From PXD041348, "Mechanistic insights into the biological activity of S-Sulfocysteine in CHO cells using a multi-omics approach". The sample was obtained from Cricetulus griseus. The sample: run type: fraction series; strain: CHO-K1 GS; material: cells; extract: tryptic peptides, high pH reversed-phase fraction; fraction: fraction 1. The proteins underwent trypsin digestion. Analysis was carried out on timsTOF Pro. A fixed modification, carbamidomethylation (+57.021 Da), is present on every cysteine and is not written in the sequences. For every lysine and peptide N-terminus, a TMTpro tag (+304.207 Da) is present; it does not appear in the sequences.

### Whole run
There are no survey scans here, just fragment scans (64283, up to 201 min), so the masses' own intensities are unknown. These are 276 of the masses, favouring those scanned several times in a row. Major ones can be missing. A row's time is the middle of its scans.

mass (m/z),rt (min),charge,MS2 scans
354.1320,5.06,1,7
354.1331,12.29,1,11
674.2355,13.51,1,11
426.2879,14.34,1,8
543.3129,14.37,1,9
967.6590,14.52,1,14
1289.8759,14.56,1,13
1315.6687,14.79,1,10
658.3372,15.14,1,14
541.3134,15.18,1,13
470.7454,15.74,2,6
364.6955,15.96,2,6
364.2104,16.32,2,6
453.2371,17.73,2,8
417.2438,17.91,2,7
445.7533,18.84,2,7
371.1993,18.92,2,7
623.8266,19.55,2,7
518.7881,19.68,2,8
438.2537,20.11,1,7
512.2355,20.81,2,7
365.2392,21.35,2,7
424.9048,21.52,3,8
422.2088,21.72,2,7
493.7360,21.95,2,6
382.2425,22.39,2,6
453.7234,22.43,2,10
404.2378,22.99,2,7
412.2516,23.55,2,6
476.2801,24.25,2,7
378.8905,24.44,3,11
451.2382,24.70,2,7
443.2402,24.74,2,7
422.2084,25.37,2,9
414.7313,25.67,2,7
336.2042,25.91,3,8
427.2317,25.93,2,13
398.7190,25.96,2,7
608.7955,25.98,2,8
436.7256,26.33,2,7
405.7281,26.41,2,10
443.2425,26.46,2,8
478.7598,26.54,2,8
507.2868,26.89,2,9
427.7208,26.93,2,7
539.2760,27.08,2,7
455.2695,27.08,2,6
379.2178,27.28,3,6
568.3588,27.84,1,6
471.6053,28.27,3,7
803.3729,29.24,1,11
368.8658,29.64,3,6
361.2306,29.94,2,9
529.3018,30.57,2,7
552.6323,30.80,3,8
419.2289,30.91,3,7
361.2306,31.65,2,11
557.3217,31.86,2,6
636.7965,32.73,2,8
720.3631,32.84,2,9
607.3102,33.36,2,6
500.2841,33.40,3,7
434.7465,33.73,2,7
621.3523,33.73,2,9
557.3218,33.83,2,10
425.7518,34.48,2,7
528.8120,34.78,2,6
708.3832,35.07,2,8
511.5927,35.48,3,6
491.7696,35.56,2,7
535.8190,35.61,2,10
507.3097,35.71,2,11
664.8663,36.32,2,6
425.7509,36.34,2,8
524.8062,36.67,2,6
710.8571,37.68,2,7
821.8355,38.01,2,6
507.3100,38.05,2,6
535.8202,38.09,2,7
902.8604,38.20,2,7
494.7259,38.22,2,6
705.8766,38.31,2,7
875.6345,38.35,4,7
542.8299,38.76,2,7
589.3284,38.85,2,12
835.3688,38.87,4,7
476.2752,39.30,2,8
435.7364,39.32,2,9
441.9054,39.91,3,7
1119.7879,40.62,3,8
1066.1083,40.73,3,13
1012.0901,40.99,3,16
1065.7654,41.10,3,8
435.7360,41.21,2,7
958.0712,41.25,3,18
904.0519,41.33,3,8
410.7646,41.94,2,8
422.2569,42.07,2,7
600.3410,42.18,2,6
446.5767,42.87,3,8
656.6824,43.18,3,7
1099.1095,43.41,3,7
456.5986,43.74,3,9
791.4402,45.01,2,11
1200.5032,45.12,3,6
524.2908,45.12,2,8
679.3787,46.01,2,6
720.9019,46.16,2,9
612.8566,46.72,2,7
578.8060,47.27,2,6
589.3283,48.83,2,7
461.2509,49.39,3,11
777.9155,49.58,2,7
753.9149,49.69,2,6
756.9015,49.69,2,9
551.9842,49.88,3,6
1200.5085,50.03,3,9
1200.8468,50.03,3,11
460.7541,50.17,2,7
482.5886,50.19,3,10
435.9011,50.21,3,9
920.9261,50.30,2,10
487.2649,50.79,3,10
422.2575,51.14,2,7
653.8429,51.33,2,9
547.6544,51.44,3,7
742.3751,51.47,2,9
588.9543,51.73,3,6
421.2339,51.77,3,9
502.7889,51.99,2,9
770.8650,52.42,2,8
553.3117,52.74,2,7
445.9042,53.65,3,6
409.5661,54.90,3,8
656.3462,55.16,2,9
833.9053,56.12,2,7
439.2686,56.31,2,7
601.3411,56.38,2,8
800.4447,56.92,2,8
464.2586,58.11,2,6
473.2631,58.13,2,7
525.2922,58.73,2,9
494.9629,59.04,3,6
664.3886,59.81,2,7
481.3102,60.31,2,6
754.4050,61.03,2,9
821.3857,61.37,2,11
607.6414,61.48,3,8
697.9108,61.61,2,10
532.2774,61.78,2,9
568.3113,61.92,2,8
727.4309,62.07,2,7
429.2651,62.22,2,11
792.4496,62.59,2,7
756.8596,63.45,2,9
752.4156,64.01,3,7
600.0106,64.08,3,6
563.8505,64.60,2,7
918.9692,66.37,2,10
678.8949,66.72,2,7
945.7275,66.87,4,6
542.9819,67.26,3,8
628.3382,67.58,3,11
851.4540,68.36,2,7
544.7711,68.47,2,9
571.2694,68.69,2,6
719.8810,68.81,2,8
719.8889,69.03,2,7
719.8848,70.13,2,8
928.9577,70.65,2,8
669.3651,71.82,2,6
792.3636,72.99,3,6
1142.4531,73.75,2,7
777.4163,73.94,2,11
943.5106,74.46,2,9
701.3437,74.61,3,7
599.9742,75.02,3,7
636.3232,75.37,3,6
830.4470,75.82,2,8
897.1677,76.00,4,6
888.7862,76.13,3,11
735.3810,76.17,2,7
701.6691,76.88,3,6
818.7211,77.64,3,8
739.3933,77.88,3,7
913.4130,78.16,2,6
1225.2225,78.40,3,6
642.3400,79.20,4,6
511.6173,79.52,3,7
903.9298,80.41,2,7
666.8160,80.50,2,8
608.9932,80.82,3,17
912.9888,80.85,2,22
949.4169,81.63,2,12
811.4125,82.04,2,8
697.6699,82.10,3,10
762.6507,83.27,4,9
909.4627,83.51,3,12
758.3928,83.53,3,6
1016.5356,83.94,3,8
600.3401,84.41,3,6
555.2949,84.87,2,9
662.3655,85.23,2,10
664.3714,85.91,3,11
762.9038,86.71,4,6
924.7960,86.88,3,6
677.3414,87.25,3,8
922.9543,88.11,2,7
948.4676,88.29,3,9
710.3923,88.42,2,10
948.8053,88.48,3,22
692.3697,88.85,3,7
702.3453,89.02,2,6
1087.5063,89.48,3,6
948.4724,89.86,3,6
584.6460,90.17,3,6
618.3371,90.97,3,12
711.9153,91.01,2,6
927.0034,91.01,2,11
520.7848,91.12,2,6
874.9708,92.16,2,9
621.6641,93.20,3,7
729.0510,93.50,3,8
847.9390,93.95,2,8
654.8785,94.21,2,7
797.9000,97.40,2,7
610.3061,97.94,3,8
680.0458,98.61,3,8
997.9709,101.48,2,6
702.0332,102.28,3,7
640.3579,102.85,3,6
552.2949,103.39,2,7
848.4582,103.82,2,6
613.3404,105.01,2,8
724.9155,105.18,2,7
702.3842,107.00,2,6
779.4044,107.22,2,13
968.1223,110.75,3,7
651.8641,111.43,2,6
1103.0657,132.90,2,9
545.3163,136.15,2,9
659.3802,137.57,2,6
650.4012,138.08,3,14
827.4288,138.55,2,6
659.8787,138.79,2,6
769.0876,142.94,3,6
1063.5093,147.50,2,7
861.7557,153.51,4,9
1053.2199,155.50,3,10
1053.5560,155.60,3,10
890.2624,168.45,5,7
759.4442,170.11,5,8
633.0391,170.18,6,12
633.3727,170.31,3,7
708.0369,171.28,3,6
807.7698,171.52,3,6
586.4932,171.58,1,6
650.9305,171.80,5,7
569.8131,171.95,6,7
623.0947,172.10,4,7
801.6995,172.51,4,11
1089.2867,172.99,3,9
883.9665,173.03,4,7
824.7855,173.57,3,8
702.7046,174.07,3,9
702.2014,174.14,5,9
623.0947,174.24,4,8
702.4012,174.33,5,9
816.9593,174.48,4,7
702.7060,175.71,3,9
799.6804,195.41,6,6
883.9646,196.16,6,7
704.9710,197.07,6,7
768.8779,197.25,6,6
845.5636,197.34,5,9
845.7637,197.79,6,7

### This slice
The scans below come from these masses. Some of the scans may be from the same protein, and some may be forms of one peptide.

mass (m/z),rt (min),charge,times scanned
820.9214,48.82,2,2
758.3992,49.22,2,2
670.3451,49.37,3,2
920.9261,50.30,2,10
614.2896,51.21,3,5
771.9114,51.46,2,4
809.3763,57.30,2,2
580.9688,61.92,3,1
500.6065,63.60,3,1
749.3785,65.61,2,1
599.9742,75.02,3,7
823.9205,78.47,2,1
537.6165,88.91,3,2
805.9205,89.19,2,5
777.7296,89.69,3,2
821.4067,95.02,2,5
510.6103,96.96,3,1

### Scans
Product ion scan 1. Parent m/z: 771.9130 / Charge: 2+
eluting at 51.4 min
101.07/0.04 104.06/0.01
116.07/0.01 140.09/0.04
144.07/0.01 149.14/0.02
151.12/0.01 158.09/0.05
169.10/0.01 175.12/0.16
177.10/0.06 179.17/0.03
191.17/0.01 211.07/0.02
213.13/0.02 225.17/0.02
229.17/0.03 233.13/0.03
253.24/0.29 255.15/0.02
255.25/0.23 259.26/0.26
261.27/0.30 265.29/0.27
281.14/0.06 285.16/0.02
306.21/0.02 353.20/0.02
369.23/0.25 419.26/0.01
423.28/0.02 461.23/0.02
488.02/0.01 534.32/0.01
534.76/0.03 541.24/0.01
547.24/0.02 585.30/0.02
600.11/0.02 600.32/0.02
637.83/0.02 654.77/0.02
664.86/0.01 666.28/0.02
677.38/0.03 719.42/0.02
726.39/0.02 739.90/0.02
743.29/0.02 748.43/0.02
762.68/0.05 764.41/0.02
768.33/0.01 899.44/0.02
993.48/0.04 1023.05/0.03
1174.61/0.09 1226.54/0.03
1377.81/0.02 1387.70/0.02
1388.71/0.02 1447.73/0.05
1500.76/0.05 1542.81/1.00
Explained peaks: 101.07 = imm Q, 175.12 = y(1), 255.15 = y(2)-17, 369.23 = y(3), 726.39 = y(6), 1174.61 = b(7), 1542.81 = precursor
Top candidate: QQQQELDPPR
Reliability: 0.85
Not ruled out: other, 0.15

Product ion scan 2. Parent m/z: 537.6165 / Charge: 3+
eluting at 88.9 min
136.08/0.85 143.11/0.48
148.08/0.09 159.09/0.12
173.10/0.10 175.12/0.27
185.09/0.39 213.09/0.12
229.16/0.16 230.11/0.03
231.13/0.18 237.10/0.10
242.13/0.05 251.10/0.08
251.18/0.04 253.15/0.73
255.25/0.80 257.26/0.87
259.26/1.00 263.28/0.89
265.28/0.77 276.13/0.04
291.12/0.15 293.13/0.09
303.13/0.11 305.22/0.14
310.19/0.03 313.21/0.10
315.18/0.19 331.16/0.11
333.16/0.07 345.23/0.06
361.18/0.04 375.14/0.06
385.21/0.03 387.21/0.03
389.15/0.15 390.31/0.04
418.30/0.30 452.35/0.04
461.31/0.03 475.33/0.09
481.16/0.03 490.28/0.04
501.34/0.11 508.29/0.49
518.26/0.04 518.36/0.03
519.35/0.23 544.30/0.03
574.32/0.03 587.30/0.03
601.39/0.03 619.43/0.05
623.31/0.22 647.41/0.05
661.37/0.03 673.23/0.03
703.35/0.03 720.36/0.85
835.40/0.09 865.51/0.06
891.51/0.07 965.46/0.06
Explained peaks: 136.08 = imm Y, 175.12 = y(1), 305.22 = tag ion, 345.23 = y(3), 418.30 = b(1), 490.28 = y(4)-18, 501.34 = b(2)-18, 508.29 = y(4), 519.35 = b(2), 623.31 = y(5), 647.41 = b(3), 703.35 = y(6)-17, 720.36 = y(6), 835.40 = y(7)
Top candidate: LTQEDPDYGLR
Reliability: 0.99
Not ruled out: nothing close

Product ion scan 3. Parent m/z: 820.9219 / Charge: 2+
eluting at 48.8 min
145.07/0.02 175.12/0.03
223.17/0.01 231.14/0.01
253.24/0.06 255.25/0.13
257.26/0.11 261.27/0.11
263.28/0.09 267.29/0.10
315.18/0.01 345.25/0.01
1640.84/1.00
Explained peaks: 175.12 = y(1), 1640.84 = precursor
Top candidate: STVAGESGSADTVR
Reliability: 0.60
Not ruled out: other, 0.40

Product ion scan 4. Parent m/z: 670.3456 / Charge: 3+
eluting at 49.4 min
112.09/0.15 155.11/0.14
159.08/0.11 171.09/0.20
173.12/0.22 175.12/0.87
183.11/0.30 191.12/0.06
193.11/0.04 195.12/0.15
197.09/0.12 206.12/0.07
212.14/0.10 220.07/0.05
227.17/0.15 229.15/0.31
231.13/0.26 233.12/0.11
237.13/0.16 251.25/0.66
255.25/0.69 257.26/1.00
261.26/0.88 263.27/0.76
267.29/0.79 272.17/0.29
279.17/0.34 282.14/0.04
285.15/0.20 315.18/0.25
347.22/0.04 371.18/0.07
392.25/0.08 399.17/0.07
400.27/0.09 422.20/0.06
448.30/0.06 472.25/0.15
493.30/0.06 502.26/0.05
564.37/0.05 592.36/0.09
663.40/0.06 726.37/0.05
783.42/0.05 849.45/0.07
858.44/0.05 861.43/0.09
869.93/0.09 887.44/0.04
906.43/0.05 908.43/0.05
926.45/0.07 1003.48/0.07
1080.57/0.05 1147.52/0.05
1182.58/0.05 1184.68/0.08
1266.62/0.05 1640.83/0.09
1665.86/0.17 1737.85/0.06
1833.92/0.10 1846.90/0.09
Explained peaks: 175.12 = y(1), 272.17 = y(2), 392.25 = b(1), 493.30 = b(2), 564.37 = a(3), 592.36 = b(3), 663.40 = b(4), 849.45 = b(6), 858.44 = y(7), 1266.62 = b(11), 1737.85 = b(15)
Top candidate: STVAGESGSADTVRDPR
Reliability: 0.75
Not ruled out: other, 0.25

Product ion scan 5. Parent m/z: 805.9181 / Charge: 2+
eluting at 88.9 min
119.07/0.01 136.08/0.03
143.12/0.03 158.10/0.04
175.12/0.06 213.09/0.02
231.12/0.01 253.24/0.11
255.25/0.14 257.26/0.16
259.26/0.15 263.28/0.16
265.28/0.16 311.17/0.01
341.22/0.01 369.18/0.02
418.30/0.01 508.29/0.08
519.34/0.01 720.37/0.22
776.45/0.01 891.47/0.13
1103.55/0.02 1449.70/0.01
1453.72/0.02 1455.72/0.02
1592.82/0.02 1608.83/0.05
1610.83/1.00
The same neutral mass as scan 2, in a different charge state and at about the same time. The peaks in common include scan 2's b(1), b(2), y(1), y(4) and y(6).
Explained peaks: 136.08 = imm Y, 175.12 = y(1), 418.30 = b(1), 508.29 = y(4), 519.34 = b(2), 720.37 = y(6), 776.45 = b(4), 891.47 = b(5), 1103.55 = b(7), 1610.83 = precursor
Top candidate: LTQEDPDYGLR
Reliability: 0.99
Not ruled out: nothing close

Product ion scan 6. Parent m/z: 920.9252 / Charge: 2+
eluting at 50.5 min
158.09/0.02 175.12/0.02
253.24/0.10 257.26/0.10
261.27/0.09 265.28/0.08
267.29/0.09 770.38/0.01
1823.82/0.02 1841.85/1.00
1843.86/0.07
Explained peaks: 158.09 = y(1)-17, 175.12 = y(1), 770.38 = y(7)
Top candidate: GQECEYPPTQDGR
Reliability: 0.60
Not ruled out: other, 0.40

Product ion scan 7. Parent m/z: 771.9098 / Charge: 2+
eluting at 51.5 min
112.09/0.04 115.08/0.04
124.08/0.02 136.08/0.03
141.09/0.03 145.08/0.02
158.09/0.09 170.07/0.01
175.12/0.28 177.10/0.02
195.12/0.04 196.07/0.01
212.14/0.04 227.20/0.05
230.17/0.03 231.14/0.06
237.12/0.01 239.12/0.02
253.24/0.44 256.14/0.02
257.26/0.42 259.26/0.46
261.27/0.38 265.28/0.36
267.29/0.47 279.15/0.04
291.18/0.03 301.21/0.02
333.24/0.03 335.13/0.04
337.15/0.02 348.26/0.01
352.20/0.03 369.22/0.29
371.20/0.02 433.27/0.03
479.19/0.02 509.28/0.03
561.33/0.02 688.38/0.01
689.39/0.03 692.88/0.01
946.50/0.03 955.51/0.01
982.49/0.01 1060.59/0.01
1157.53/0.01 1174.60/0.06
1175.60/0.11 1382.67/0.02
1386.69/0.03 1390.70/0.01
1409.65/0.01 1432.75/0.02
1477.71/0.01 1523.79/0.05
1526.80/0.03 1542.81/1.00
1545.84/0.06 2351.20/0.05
The same precursor as scan 1 and at about the same time. Shared peaks include that scan's b(7), y(1) and y(3).
Explained peaks: 158.09 = y(1)-17, 175.12 = y(1), 369.22 = y(3), 433.27 = b(1), 561.33 = b(2), 689.39 = b(3), 982.49 = y(8), 1174.60 = b(7)
Top candidate: QQQQELDPPR
Reliability: 0.99
Not ruled out: nothing close

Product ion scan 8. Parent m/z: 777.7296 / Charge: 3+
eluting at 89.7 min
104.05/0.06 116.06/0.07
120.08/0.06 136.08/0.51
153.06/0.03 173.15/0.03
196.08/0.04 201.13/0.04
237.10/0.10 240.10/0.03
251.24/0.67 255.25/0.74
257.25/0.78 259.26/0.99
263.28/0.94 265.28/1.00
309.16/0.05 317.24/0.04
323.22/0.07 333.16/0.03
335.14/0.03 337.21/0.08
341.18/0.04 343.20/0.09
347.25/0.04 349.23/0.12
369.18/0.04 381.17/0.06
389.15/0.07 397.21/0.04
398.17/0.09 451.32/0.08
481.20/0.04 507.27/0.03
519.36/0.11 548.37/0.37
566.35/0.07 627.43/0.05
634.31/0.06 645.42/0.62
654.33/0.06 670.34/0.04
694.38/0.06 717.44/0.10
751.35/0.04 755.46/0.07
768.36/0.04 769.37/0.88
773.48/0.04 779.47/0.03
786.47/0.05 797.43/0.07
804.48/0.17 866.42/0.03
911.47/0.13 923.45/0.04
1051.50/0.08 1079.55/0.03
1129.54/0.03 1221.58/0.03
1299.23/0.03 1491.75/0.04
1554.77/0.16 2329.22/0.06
Explained peaks: 120.08 = imm F, 136.08 = imm Y, 323.22 = y(3)(2+), 451.32 = y(1), 507.27 = b(2), 548.37 = y(2), 645.42 = y(3), 751.35 = b(4)-18, 769.37 = b(4), 773.48 = y(4), 866.42 = b(5), 923.45 = b(6), 1051.50 = b(7)
Top candidate: SDFDPGQDTYQQPPK
Reliability: 0.99
Not ruled out: nothing close

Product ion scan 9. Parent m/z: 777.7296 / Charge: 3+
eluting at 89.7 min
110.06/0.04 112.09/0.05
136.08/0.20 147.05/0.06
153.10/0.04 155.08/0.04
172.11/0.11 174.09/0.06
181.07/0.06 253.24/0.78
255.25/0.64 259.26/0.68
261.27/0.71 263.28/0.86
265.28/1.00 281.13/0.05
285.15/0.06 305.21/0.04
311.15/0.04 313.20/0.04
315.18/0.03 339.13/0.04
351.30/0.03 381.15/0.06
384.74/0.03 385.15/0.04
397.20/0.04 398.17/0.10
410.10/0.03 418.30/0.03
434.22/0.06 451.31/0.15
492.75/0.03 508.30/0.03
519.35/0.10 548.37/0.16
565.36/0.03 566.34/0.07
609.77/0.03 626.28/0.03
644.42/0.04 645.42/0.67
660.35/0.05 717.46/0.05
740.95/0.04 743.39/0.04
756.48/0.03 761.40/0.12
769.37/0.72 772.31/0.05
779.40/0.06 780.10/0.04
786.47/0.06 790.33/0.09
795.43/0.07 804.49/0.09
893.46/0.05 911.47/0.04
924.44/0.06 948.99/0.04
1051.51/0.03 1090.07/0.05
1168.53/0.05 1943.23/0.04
The same precursor as scan 8 and at about the same time. Shared peaks include scan 8's b(4), b(7), y(1), y(2) and y(3).
Explained peaks: 136.08 = imm Y, 305.21 = tag ion, 398.17 = DPGQ internal, 451.31 = y(1), 548.37 = y(2), 645.42 = y(3), 769.37 = b(4), 1051.51 = b(7)
Top candidate: SDFDPGQDTYQQPPK
Reliability: 0.90
Not ruled out: nothing close

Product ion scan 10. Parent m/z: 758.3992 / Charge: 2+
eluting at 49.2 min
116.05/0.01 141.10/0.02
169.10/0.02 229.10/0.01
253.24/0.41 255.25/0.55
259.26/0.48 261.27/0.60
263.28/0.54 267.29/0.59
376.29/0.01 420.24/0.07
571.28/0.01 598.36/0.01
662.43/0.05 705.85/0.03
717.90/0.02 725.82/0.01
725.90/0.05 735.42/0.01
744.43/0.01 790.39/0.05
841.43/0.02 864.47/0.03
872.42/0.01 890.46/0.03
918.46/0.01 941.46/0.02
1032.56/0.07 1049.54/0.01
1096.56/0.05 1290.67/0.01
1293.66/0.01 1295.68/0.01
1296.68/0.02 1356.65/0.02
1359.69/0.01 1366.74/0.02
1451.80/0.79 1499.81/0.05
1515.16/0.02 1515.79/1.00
Explained peaks: 420.24 = b(1), 598.36 = y(2), 790.39 = b(5), 841.43 = y(4), 864.47 = y(5)-64, 890.46 = a(6), 918.46 = b(6), 1032.56 = y(7)-64, 1096.56 = y(7), 1515.79 = precursor
Top candidate: DPASDQM[Oxidation]K
Reliability: 0.90
Not ruled out: nothing close

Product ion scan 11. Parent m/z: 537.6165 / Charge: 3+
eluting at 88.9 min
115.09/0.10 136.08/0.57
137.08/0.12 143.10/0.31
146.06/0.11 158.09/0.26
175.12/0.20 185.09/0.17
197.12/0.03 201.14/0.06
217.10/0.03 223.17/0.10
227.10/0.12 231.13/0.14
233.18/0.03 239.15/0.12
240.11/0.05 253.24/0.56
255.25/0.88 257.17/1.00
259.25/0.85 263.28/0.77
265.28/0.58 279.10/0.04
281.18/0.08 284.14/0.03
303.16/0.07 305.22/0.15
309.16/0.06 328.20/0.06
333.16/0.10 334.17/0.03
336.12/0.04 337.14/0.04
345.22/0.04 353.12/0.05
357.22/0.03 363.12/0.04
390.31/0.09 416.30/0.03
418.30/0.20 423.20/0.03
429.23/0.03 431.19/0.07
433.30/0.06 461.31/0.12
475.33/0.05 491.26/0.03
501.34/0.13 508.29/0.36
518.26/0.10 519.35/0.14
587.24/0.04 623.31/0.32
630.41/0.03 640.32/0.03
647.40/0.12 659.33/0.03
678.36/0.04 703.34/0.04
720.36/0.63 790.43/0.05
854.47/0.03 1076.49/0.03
Same precursor as scan 2 and at about the same time. Shared peaks include scan 2's b(1), b(2), b(3), y(1), y(3), y(4), y(5) and y(6).
Explained peaks: 136.08 = imm Y, 158.09 = y(1)-17, 175.12 = y(1), 328.20 = y(3)-17, 336.12 = DYG internal, 345.22 = y(3), 390.31 = a(1), 418.30 = b(1), 491.26 = y(4)-17, 501.34 = b(2)-18, 508.29 = y(4), 519.35 = b(2), 623.31 = y(5), 647.40 = b(3), 703.34 = y(6)-17, 720.36 = y(6)
Top candidate: LTQEDPDYGLR
Reliability: 0.99
Not ruled out: nothing close

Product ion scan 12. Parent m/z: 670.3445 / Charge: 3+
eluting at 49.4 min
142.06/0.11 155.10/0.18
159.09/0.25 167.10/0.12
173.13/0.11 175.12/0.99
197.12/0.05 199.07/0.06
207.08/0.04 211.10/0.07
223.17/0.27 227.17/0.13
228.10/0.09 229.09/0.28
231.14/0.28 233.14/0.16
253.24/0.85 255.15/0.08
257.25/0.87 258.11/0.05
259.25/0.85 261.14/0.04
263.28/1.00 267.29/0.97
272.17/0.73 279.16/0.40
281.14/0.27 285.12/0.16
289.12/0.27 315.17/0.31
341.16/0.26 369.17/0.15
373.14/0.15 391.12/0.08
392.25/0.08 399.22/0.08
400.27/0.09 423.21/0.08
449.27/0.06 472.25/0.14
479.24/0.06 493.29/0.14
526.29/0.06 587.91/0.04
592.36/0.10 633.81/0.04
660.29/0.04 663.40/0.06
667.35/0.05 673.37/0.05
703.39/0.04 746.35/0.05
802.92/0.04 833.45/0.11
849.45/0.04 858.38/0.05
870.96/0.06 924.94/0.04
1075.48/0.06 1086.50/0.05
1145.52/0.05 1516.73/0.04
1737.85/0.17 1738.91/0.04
Explained peaks: 175.12 = y(1), 255.15 = y(2)-17, 272.17 = y(2), 392.25 = b(1), 493.29 = b(2), 592.36 = b(3), 663.40 = b(4), 802.92 = b(14)-18(2+), 1516.73 = y(15), 1737.85 = b(15)
Top candidate: STVAGESGSADTVRDPR
Reliability: 0.65
Not ruled out: other, 0.35

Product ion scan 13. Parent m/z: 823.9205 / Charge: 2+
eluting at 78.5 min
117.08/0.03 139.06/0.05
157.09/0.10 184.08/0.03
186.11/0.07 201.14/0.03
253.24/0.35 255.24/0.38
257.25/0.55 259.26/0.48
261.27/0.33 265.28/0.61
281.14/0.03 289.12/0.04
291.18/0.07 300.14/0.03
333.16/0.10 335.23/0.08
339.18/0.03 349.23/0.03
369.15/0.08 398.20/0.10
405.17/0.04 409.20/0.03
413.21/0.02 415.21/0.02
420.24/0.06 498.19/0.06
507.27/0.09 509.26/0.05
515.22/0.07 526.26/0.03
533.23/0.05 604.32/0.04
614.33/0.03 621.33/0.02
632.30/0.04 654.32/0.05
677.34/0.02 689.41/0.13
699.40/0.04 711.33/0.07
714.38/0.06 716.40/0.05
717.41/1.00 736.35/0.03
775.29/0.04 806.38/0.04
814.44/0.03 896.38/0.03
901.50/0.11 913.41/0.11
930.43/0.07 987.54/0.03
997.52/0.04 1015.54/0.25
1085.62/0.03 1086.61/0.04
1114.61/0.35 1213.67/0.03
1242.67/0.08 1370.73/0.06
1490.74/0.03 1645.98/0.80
Explained peaks: 398.20 = PSNV internal, 405.17 = y(4), 507.27 = b(2), 515.22 = y(5)-18, 526.26 = PSNVQ internal, 533.23 = y(5), 632.30 = y(6), 654.32 = PSNVQQ internal, 689.41 = a(4), 699.40 = b(4)-18, 717.41 = b(4), 901.50 = b(6), 913.41 = y(9)-17, 930.43 = y(9), 987.54 = a(7), 997.52 = b(7)-18, 1015.54 = b(7), 1086.61 = a(8), 1114.61 = b(8), 1242.67 = b(9), 1370.73 = b(10)
Top candidate: DSPLPSNVQQGSN
Reliability: 0.99
Not ruled out: nothing close

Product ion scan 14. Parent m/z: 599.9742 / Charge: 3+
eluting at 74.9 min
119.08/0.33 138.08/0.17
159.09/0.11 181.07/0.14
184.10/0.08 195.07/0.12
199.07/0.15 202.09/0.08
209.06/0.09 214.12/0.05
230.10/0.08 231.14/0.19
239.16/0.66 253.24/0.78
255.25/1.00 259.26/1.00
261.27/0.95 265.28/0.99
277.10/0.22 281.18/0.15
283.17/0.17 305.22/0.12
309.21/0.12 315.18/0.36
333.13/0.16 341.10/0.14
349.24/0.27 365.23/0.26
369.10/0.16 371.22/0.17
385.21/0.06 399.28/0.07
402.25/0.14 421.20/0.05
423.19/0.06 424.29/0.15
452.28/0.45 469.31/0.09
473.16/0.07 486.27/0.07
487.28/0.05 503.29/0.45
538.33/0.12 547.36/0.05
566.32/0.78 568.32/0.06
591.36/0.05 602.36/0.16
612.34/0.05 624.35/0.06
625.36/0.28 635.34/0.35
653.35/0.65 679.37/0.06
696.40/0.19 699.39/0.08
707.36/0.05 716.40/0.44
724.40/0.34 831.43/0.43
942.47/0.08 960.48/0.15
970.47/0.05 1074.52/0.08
Explained peaks: 305.22 = tag ion, 402.25 = y(3), 424.29 = a(1), 452.28 = b(1), 473.16 = NEDN internal, 486.27 = y(4)-17, 503.29 = y(4), 538.33 = a(2), 566.32 = b(2), 602.36 = y(5), 625.36 = a(3), 635.34 = b(3)-18, 653.35 = b(3), 696.40 = a(4), 699.39 = y(6)-17, 707.36 = b(4)-17, 716.40 = y(6), 724.40 = b(4), 831.43 = y(7), 942.47 = y(8)-18, 960.48 = y(8), 1074.52 = y(9)
Top candidate: FNSANEDNVTQVR
Reliability: 0.99
Not ruled out: nothing close

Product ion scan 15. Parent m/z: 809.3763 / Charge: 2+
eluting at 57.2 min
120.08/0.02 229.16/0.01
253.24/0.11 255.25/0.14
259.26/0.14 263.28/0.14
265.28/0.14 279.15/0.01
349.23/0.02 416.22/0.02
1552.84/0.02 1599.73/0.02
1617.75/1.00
Explained peaks: 120.08 = imm F, 416.22 = y(4), 1617.75 = precursor
Top candidate: EFSSTACDSGPR
Reliability: 0.60
Not ruled out: other, 0.40

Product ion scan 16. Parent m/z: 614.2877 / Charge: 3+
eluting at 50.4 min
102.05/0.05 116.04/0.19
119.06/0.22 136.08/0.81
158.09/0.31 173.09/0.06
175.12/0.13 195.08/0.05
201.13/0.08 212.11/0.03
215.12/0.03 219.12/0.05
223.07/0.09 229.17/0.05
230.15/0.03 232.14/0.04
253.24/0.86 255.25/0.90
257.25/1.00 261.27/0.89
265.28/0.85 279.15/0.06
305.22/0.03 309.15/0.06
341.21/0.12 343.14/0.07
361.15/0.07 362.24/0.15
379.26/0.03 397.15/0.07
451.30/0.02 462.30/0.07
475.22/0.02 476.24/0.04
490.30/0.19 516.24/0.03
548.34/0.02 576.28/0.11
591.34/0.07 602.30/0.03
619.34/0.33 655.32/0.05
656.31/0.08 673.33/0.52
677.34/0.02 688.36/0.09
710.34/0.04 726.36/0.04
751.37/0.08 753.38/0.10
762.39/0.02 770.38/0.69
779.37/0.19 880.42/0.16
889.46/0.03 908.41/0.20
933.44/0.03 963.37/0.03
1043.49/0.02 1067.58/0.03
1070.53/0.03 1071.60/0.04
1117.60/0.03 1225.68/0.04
Explained peaks: 136.08 = imm Y, 158.09 = y(1)-17, 175.12 = y(1), 215.12 = y(2)-17, 232.14 = y(2), 362.24 = b(1), 462.30 = a(2), 475.22 = y(4), 490.30 = b(2), 576.28 = y(5), 591.34 = a(3), 602.30 = b(3)-17, 619.34 = b(3), 655.32 = y(6)-18, 656.31 = y(6)-17, 673.33 = y(6), 751.37 = a(4), 770.38 = y(7), 779.37 = b(4), 880.42 = a(5), 908.41 = b(5), 933.44 = y(8)
Top candidate: GQECEYPPTQDGR
Reliability: 0.99
Not ruled out: nothing close

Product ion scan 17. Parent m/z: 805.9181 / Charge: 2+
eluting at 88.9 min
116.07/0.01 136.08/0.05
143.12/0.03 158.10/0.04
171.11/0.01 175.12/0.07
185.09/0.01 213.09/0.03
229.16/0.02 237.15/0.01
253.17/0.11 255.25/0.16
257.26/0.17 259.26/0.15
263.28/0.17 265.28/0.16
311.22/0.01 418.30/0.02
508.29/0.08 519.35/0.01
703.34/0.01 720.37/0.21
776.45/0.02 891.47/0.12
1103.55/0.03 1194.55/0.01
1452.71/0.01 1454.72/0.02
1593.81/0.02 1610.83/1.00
The same precursor as scan 5 and at about the same time. Recurring here: scan 5's b(1), b(2), b(4), b(5), b(7), y(1), y(4) and y(6).
Explained peaks: 136.08 = imm Y, 158.10 = y(1)-17, 175.12 = y(1), 418.30 = b(1), 508.29 = y(4), 519.35 = b(2), 703.34 = y(6)-17, 720.37 = y(6), 776.45 = b(4), 891.47 = b(5), 1103.55 = b(7), 1610.83 = precursor
Top candidate: LTQEDPDYGLR
Reliability: 0.99
Not ruled out: nothing close

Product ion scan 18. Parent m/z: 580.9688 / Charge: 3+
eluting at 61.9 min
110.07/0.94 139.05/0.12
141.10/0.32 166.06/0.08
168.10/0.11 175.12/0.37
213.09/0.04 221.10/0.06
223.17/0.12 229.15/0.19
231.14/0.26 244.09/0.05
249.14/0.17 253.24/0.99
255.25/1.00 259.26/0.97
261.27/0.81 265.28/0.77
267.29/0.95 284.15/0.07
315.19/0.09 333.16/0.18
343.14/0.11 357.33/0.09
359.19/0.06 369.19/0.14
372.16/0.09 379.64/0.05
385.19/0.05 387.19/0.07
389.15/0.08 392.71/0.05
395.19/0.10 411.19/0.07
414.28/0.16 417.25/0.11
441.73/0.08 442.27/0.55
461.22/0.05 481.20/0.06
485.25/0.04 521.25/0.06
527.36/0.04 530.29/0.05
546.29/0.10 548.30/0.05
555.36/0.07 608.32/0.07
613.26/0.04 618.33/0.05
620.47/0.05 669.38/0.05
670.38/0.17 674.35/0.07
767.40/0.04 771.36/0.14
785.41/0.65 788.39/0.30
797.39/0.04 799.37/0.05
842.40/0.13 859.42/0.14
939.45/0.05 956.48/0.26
Explained peaks: 110.07 = imm H, 175.12 = y(1), 414.28 = a(1), 417.25 = y(3), 441.73 = b(5)(2+), 442.27 = b(1), 527.36 = a(2), 546.29 = y(4), 555.36 = b(2), 670.38 = b(3), 674.35 = y(5), 767.40 = b(4)-18, 771.36 = y(6)-17, 785.41 = b(4), 788.39 = y(6), 842.40 = y(7)-17, 859.42 = y(7), 939.45 = y(8)-17, 956.48 = y(8)
Top candidate: HLDDPANQEIER
Reliability: 0.99
Not ruled out: nothing close

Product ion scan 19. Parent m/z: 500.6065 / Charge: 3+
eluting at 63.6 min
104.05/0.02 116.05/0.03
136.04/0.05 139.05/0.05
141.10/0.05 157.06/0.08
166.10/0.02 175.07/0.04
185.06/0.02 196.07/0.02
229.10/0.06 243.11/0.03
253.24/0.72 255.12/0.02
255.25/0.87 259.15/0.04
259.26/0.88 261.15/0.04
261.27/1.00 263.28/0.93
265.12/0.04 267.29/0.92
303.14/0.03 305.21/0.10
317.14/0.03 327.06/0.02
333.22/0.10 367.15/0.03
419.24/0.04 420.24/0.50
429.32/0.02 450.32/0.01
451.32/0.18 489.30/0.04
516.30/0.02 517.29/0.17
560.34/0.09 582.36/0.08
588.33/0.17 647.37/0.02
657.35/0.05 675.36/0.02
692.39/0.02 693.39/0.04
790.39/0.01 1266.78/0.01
Explained peaks: 104.05 = imm M, 305.21 = tag ion, 420.24 = b(1), 451.32 = y(1), 489.30 = a(2), 517.29 = b(2), 560.34 = a(3), 582.36 = y(2), 588.33 = b(3), 647.37 = a(4), 657.35 = b(4)-18, 675.36 = b(4), 693.39 = y(3)-17, 790.39 = b(5)
Top candidate: DPASDQMK
Reliability: 0.99
Not ruled out: nothing close

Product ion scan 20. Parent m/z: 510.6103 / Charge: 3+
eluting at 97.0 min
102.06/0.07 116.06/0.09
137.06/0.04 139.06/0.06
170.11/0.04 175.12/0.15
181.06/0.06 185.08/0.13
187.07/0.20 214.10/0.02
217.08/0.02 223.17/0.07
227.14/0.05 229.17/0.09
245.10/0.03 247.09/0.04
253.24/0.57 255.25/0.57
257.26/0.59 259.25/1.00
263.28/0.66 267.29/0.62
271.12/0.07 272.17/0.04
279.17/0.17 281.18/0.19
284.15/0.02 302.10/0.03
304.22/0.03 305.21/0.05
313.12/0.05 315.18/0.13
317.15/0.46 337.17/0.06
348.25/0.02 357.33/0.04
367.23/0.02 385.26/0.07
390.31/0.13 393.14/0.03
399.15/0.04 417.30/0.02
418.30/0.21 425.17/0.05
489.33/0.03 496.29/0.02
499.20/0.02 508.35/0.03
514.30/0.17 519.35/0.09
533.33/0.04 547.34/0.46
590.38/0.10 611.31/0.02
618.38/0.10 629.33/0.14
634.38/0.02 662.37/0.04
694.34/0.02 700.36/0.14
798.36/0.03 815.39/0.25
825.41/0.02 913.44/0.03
Explained peaks: 102.06 = imm E, 175.12 = y(1), 272.17 = y(2), 302.10 = DAD internal, 305.21 = tag ion, 385.26 = y(3), 390.31 = a(1), 399.15 = PDAD internal, 418.30 = b(1), 496.29 = y(4)-18, 514.30 = y(4), 519.35 = a(2), 547.34 = b(2), 590.38 = a(3), 611.31 = y(5)-18, 618.38 = b(3), 629.33 = y(5), 700.36 = y(6), 798.36 = y(7)-17, 815.39 = y(7)
Top candidate: LEAPDADELPR
Reliability: 0.99
Not ruled out: nothing close

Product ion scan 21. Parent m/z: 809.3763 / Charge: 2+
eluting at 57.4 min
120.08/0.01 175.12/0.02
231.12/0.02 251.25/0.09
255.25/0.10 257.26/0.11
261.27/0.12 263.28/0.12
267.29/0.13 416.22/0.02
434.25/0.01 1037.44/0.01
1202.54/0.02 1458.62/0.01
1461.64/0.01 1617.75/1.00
Explained peaks: 120.08 = imm F, 175.12 = y(1), 416.22 = y(4), 434.25 = b(1), 1037.44 = y(10), 1202.54 = b(8), 1617.75 = precursor
Top candidate: EFSSTACDSGPR
Reliability: 0.90
Not ruled out: nothing close

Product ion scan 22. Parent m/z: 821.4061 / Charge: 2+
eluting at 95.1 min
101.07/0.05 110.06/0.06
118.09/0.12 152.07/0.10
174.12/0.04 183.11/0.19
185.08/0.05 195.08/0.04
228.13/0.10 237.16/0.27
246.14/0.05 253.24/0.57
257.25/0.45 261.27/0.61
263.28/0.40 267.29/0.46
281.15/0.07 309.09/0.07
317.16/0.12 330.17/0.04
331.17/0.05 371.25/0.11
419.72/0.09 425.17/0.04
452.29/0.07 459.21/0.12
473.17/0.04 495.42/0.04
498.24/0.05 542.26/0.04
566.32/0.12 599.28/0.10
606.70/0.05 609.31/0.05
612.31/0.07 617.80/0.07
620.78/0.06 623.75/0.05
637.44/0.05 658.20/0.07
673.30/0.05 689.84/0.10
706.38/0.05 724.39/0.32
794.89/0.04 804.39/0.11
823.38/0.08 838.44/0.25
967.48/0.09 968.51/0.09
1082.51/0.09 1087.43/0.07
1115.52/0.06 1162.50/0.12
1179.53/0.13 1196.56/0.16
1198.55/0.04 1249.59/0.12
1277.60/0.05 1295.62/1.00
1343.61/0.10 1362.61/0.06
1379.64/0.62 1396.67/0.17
Compared with scan 14, this peptide measures about 156.10 Da lighter. The peaks in common include scan 14's b(1), b(2) and b(4). Shifted by that mass: that scan's y(3) to 246.14 (y(2) here), y(8) to 804.39 (y(7) here).
Explained peaks: 101.07 = imm Q, 118.09 = y(1), 228.13 = y(2)-18, 246.14 = y(2), 330.17 = y(3)-17, 452.29 = b(1), 473.17 = NEDN internal, 566.32 = b(2), 706.38 = b(4)-18, 724.39 = b(4), 804.39 = y(7), 838.44 = b(5), 967.48 = b(6), 1082.51 = b(7), 1179.53 = b(8)-17, 1196.56 = b(8), 1277.60 = b(9)-18, 1295.62 = b(9), 1379.64 = b(10)-17, 1396.67 = b(10)
Top candidate: FNSANEDNVTQV
Reliability: 0.99
Not ruled out: nothing close

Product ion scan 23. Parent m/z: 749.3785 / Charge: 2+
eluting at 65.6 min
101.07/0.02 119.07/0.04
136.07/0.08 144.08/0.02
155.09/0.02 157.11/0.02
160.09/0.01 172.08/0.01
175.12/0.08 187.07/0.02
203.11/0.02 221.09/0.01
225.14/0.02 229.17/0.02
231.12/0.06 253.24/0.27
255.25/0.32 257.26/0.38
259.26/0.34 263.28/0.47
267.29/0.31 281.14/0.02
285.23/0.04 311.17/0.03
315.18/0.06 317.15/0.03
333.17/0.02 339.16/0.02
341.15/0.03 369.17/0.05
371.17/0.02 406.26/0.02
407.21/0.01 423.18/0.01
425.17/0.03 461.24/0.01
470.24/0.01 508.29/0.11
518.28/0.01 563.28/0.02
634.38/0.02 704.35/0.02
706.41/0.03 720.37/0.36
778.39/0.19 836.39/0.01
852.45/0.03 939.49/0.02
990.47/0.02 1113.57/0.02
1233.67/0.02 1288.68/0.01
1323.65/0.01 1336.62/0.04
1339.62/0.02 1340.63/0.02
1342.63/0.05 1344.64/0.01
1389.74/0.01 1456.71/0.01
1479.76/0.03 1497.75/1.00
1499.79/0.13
Explained peaks: 136.07 = imm Y, 157.11 = y(1)-18, 175.12 = y(1), 406.26 = b(1), 508.29 = y(4), 720.37 = y(6), 778.39 = b(4), 990.47 = b(6), 1323.65 = b(9), 1497.75 = precursor
Top candidate: TQEDPDYGLR
Reliability: 0.35
Not ruled out: other, 0.65

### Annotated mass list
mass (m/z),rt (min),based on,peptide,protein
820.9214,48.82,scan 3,STVAGESGSADTVR (uncertain),"Cat, if the peptide is right"
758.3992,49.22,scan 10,DPASDQM[Oxidation]K,Cat
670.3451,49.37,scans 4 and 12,STVAGESGSADTVRDPR (uncertain),"Cat, if the peptide is right"
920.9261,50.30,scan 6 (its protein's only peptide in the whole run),GQECEYPPTQDGR (uncertain),"Metap2, if the peptide is right (rests on one peptide)"
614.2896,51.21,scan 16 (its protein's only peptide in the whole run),GQECEYPPTQDGR,Metap2 (rests on one peptide)
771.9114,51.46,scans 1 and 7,QQQQELDPPR,Atxn3
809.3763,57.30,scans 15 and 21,EFSSTACDSGPR,Tbc1d8b
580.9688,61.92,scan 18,HLDDPANQEIER,Aco2
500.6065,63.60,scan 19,DPASDQMK,Cat
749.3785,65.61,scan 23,TQEDPDYGLR (only a guess),"Cat, if the peptide is right"
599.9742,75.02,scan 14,FNSANEDNVTQVR,Cat
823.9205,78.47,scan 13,DSPLPSNVQQGSN,Tbc1d8b
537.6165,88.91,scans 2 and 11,LTQEDPDYGLR,Cat
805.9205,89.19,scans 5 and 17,LTQEDPDYGLR,Cat
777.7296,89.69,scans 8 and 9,SDFDPGQDTYQQPPK,Aco2
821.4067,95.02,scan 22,FNSANEDNVTQV,Cat
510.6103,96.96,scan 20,LEAPDADELPR,Aco2

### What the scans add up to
- Scans 2, 5, 10, 11, 14, 17, 19 and 22: 4 peptides of Catalase (Cat, G3GYY6). These scans cover residues 34-41, 281-291 and 460-472 of its 555 residues. Scans 3, 4, 12 and 23 may belong here too.
- Scans 8, 9, 18 and 20: 3 peptides of Aconitate hydratase, mitochondrial (Aco2, A0A8C2QP39). These scans cover residues 81-92 and 532-557 of its 788 residues.
- Scans 13 and 21: 2 peptides of TBC1 domain family member 8B (Tbc1d8b, A0A9J7GLU8). These scans cover residues 716-728 and 1040-1051 of its 1119 residues. Scan 15 may belong here too.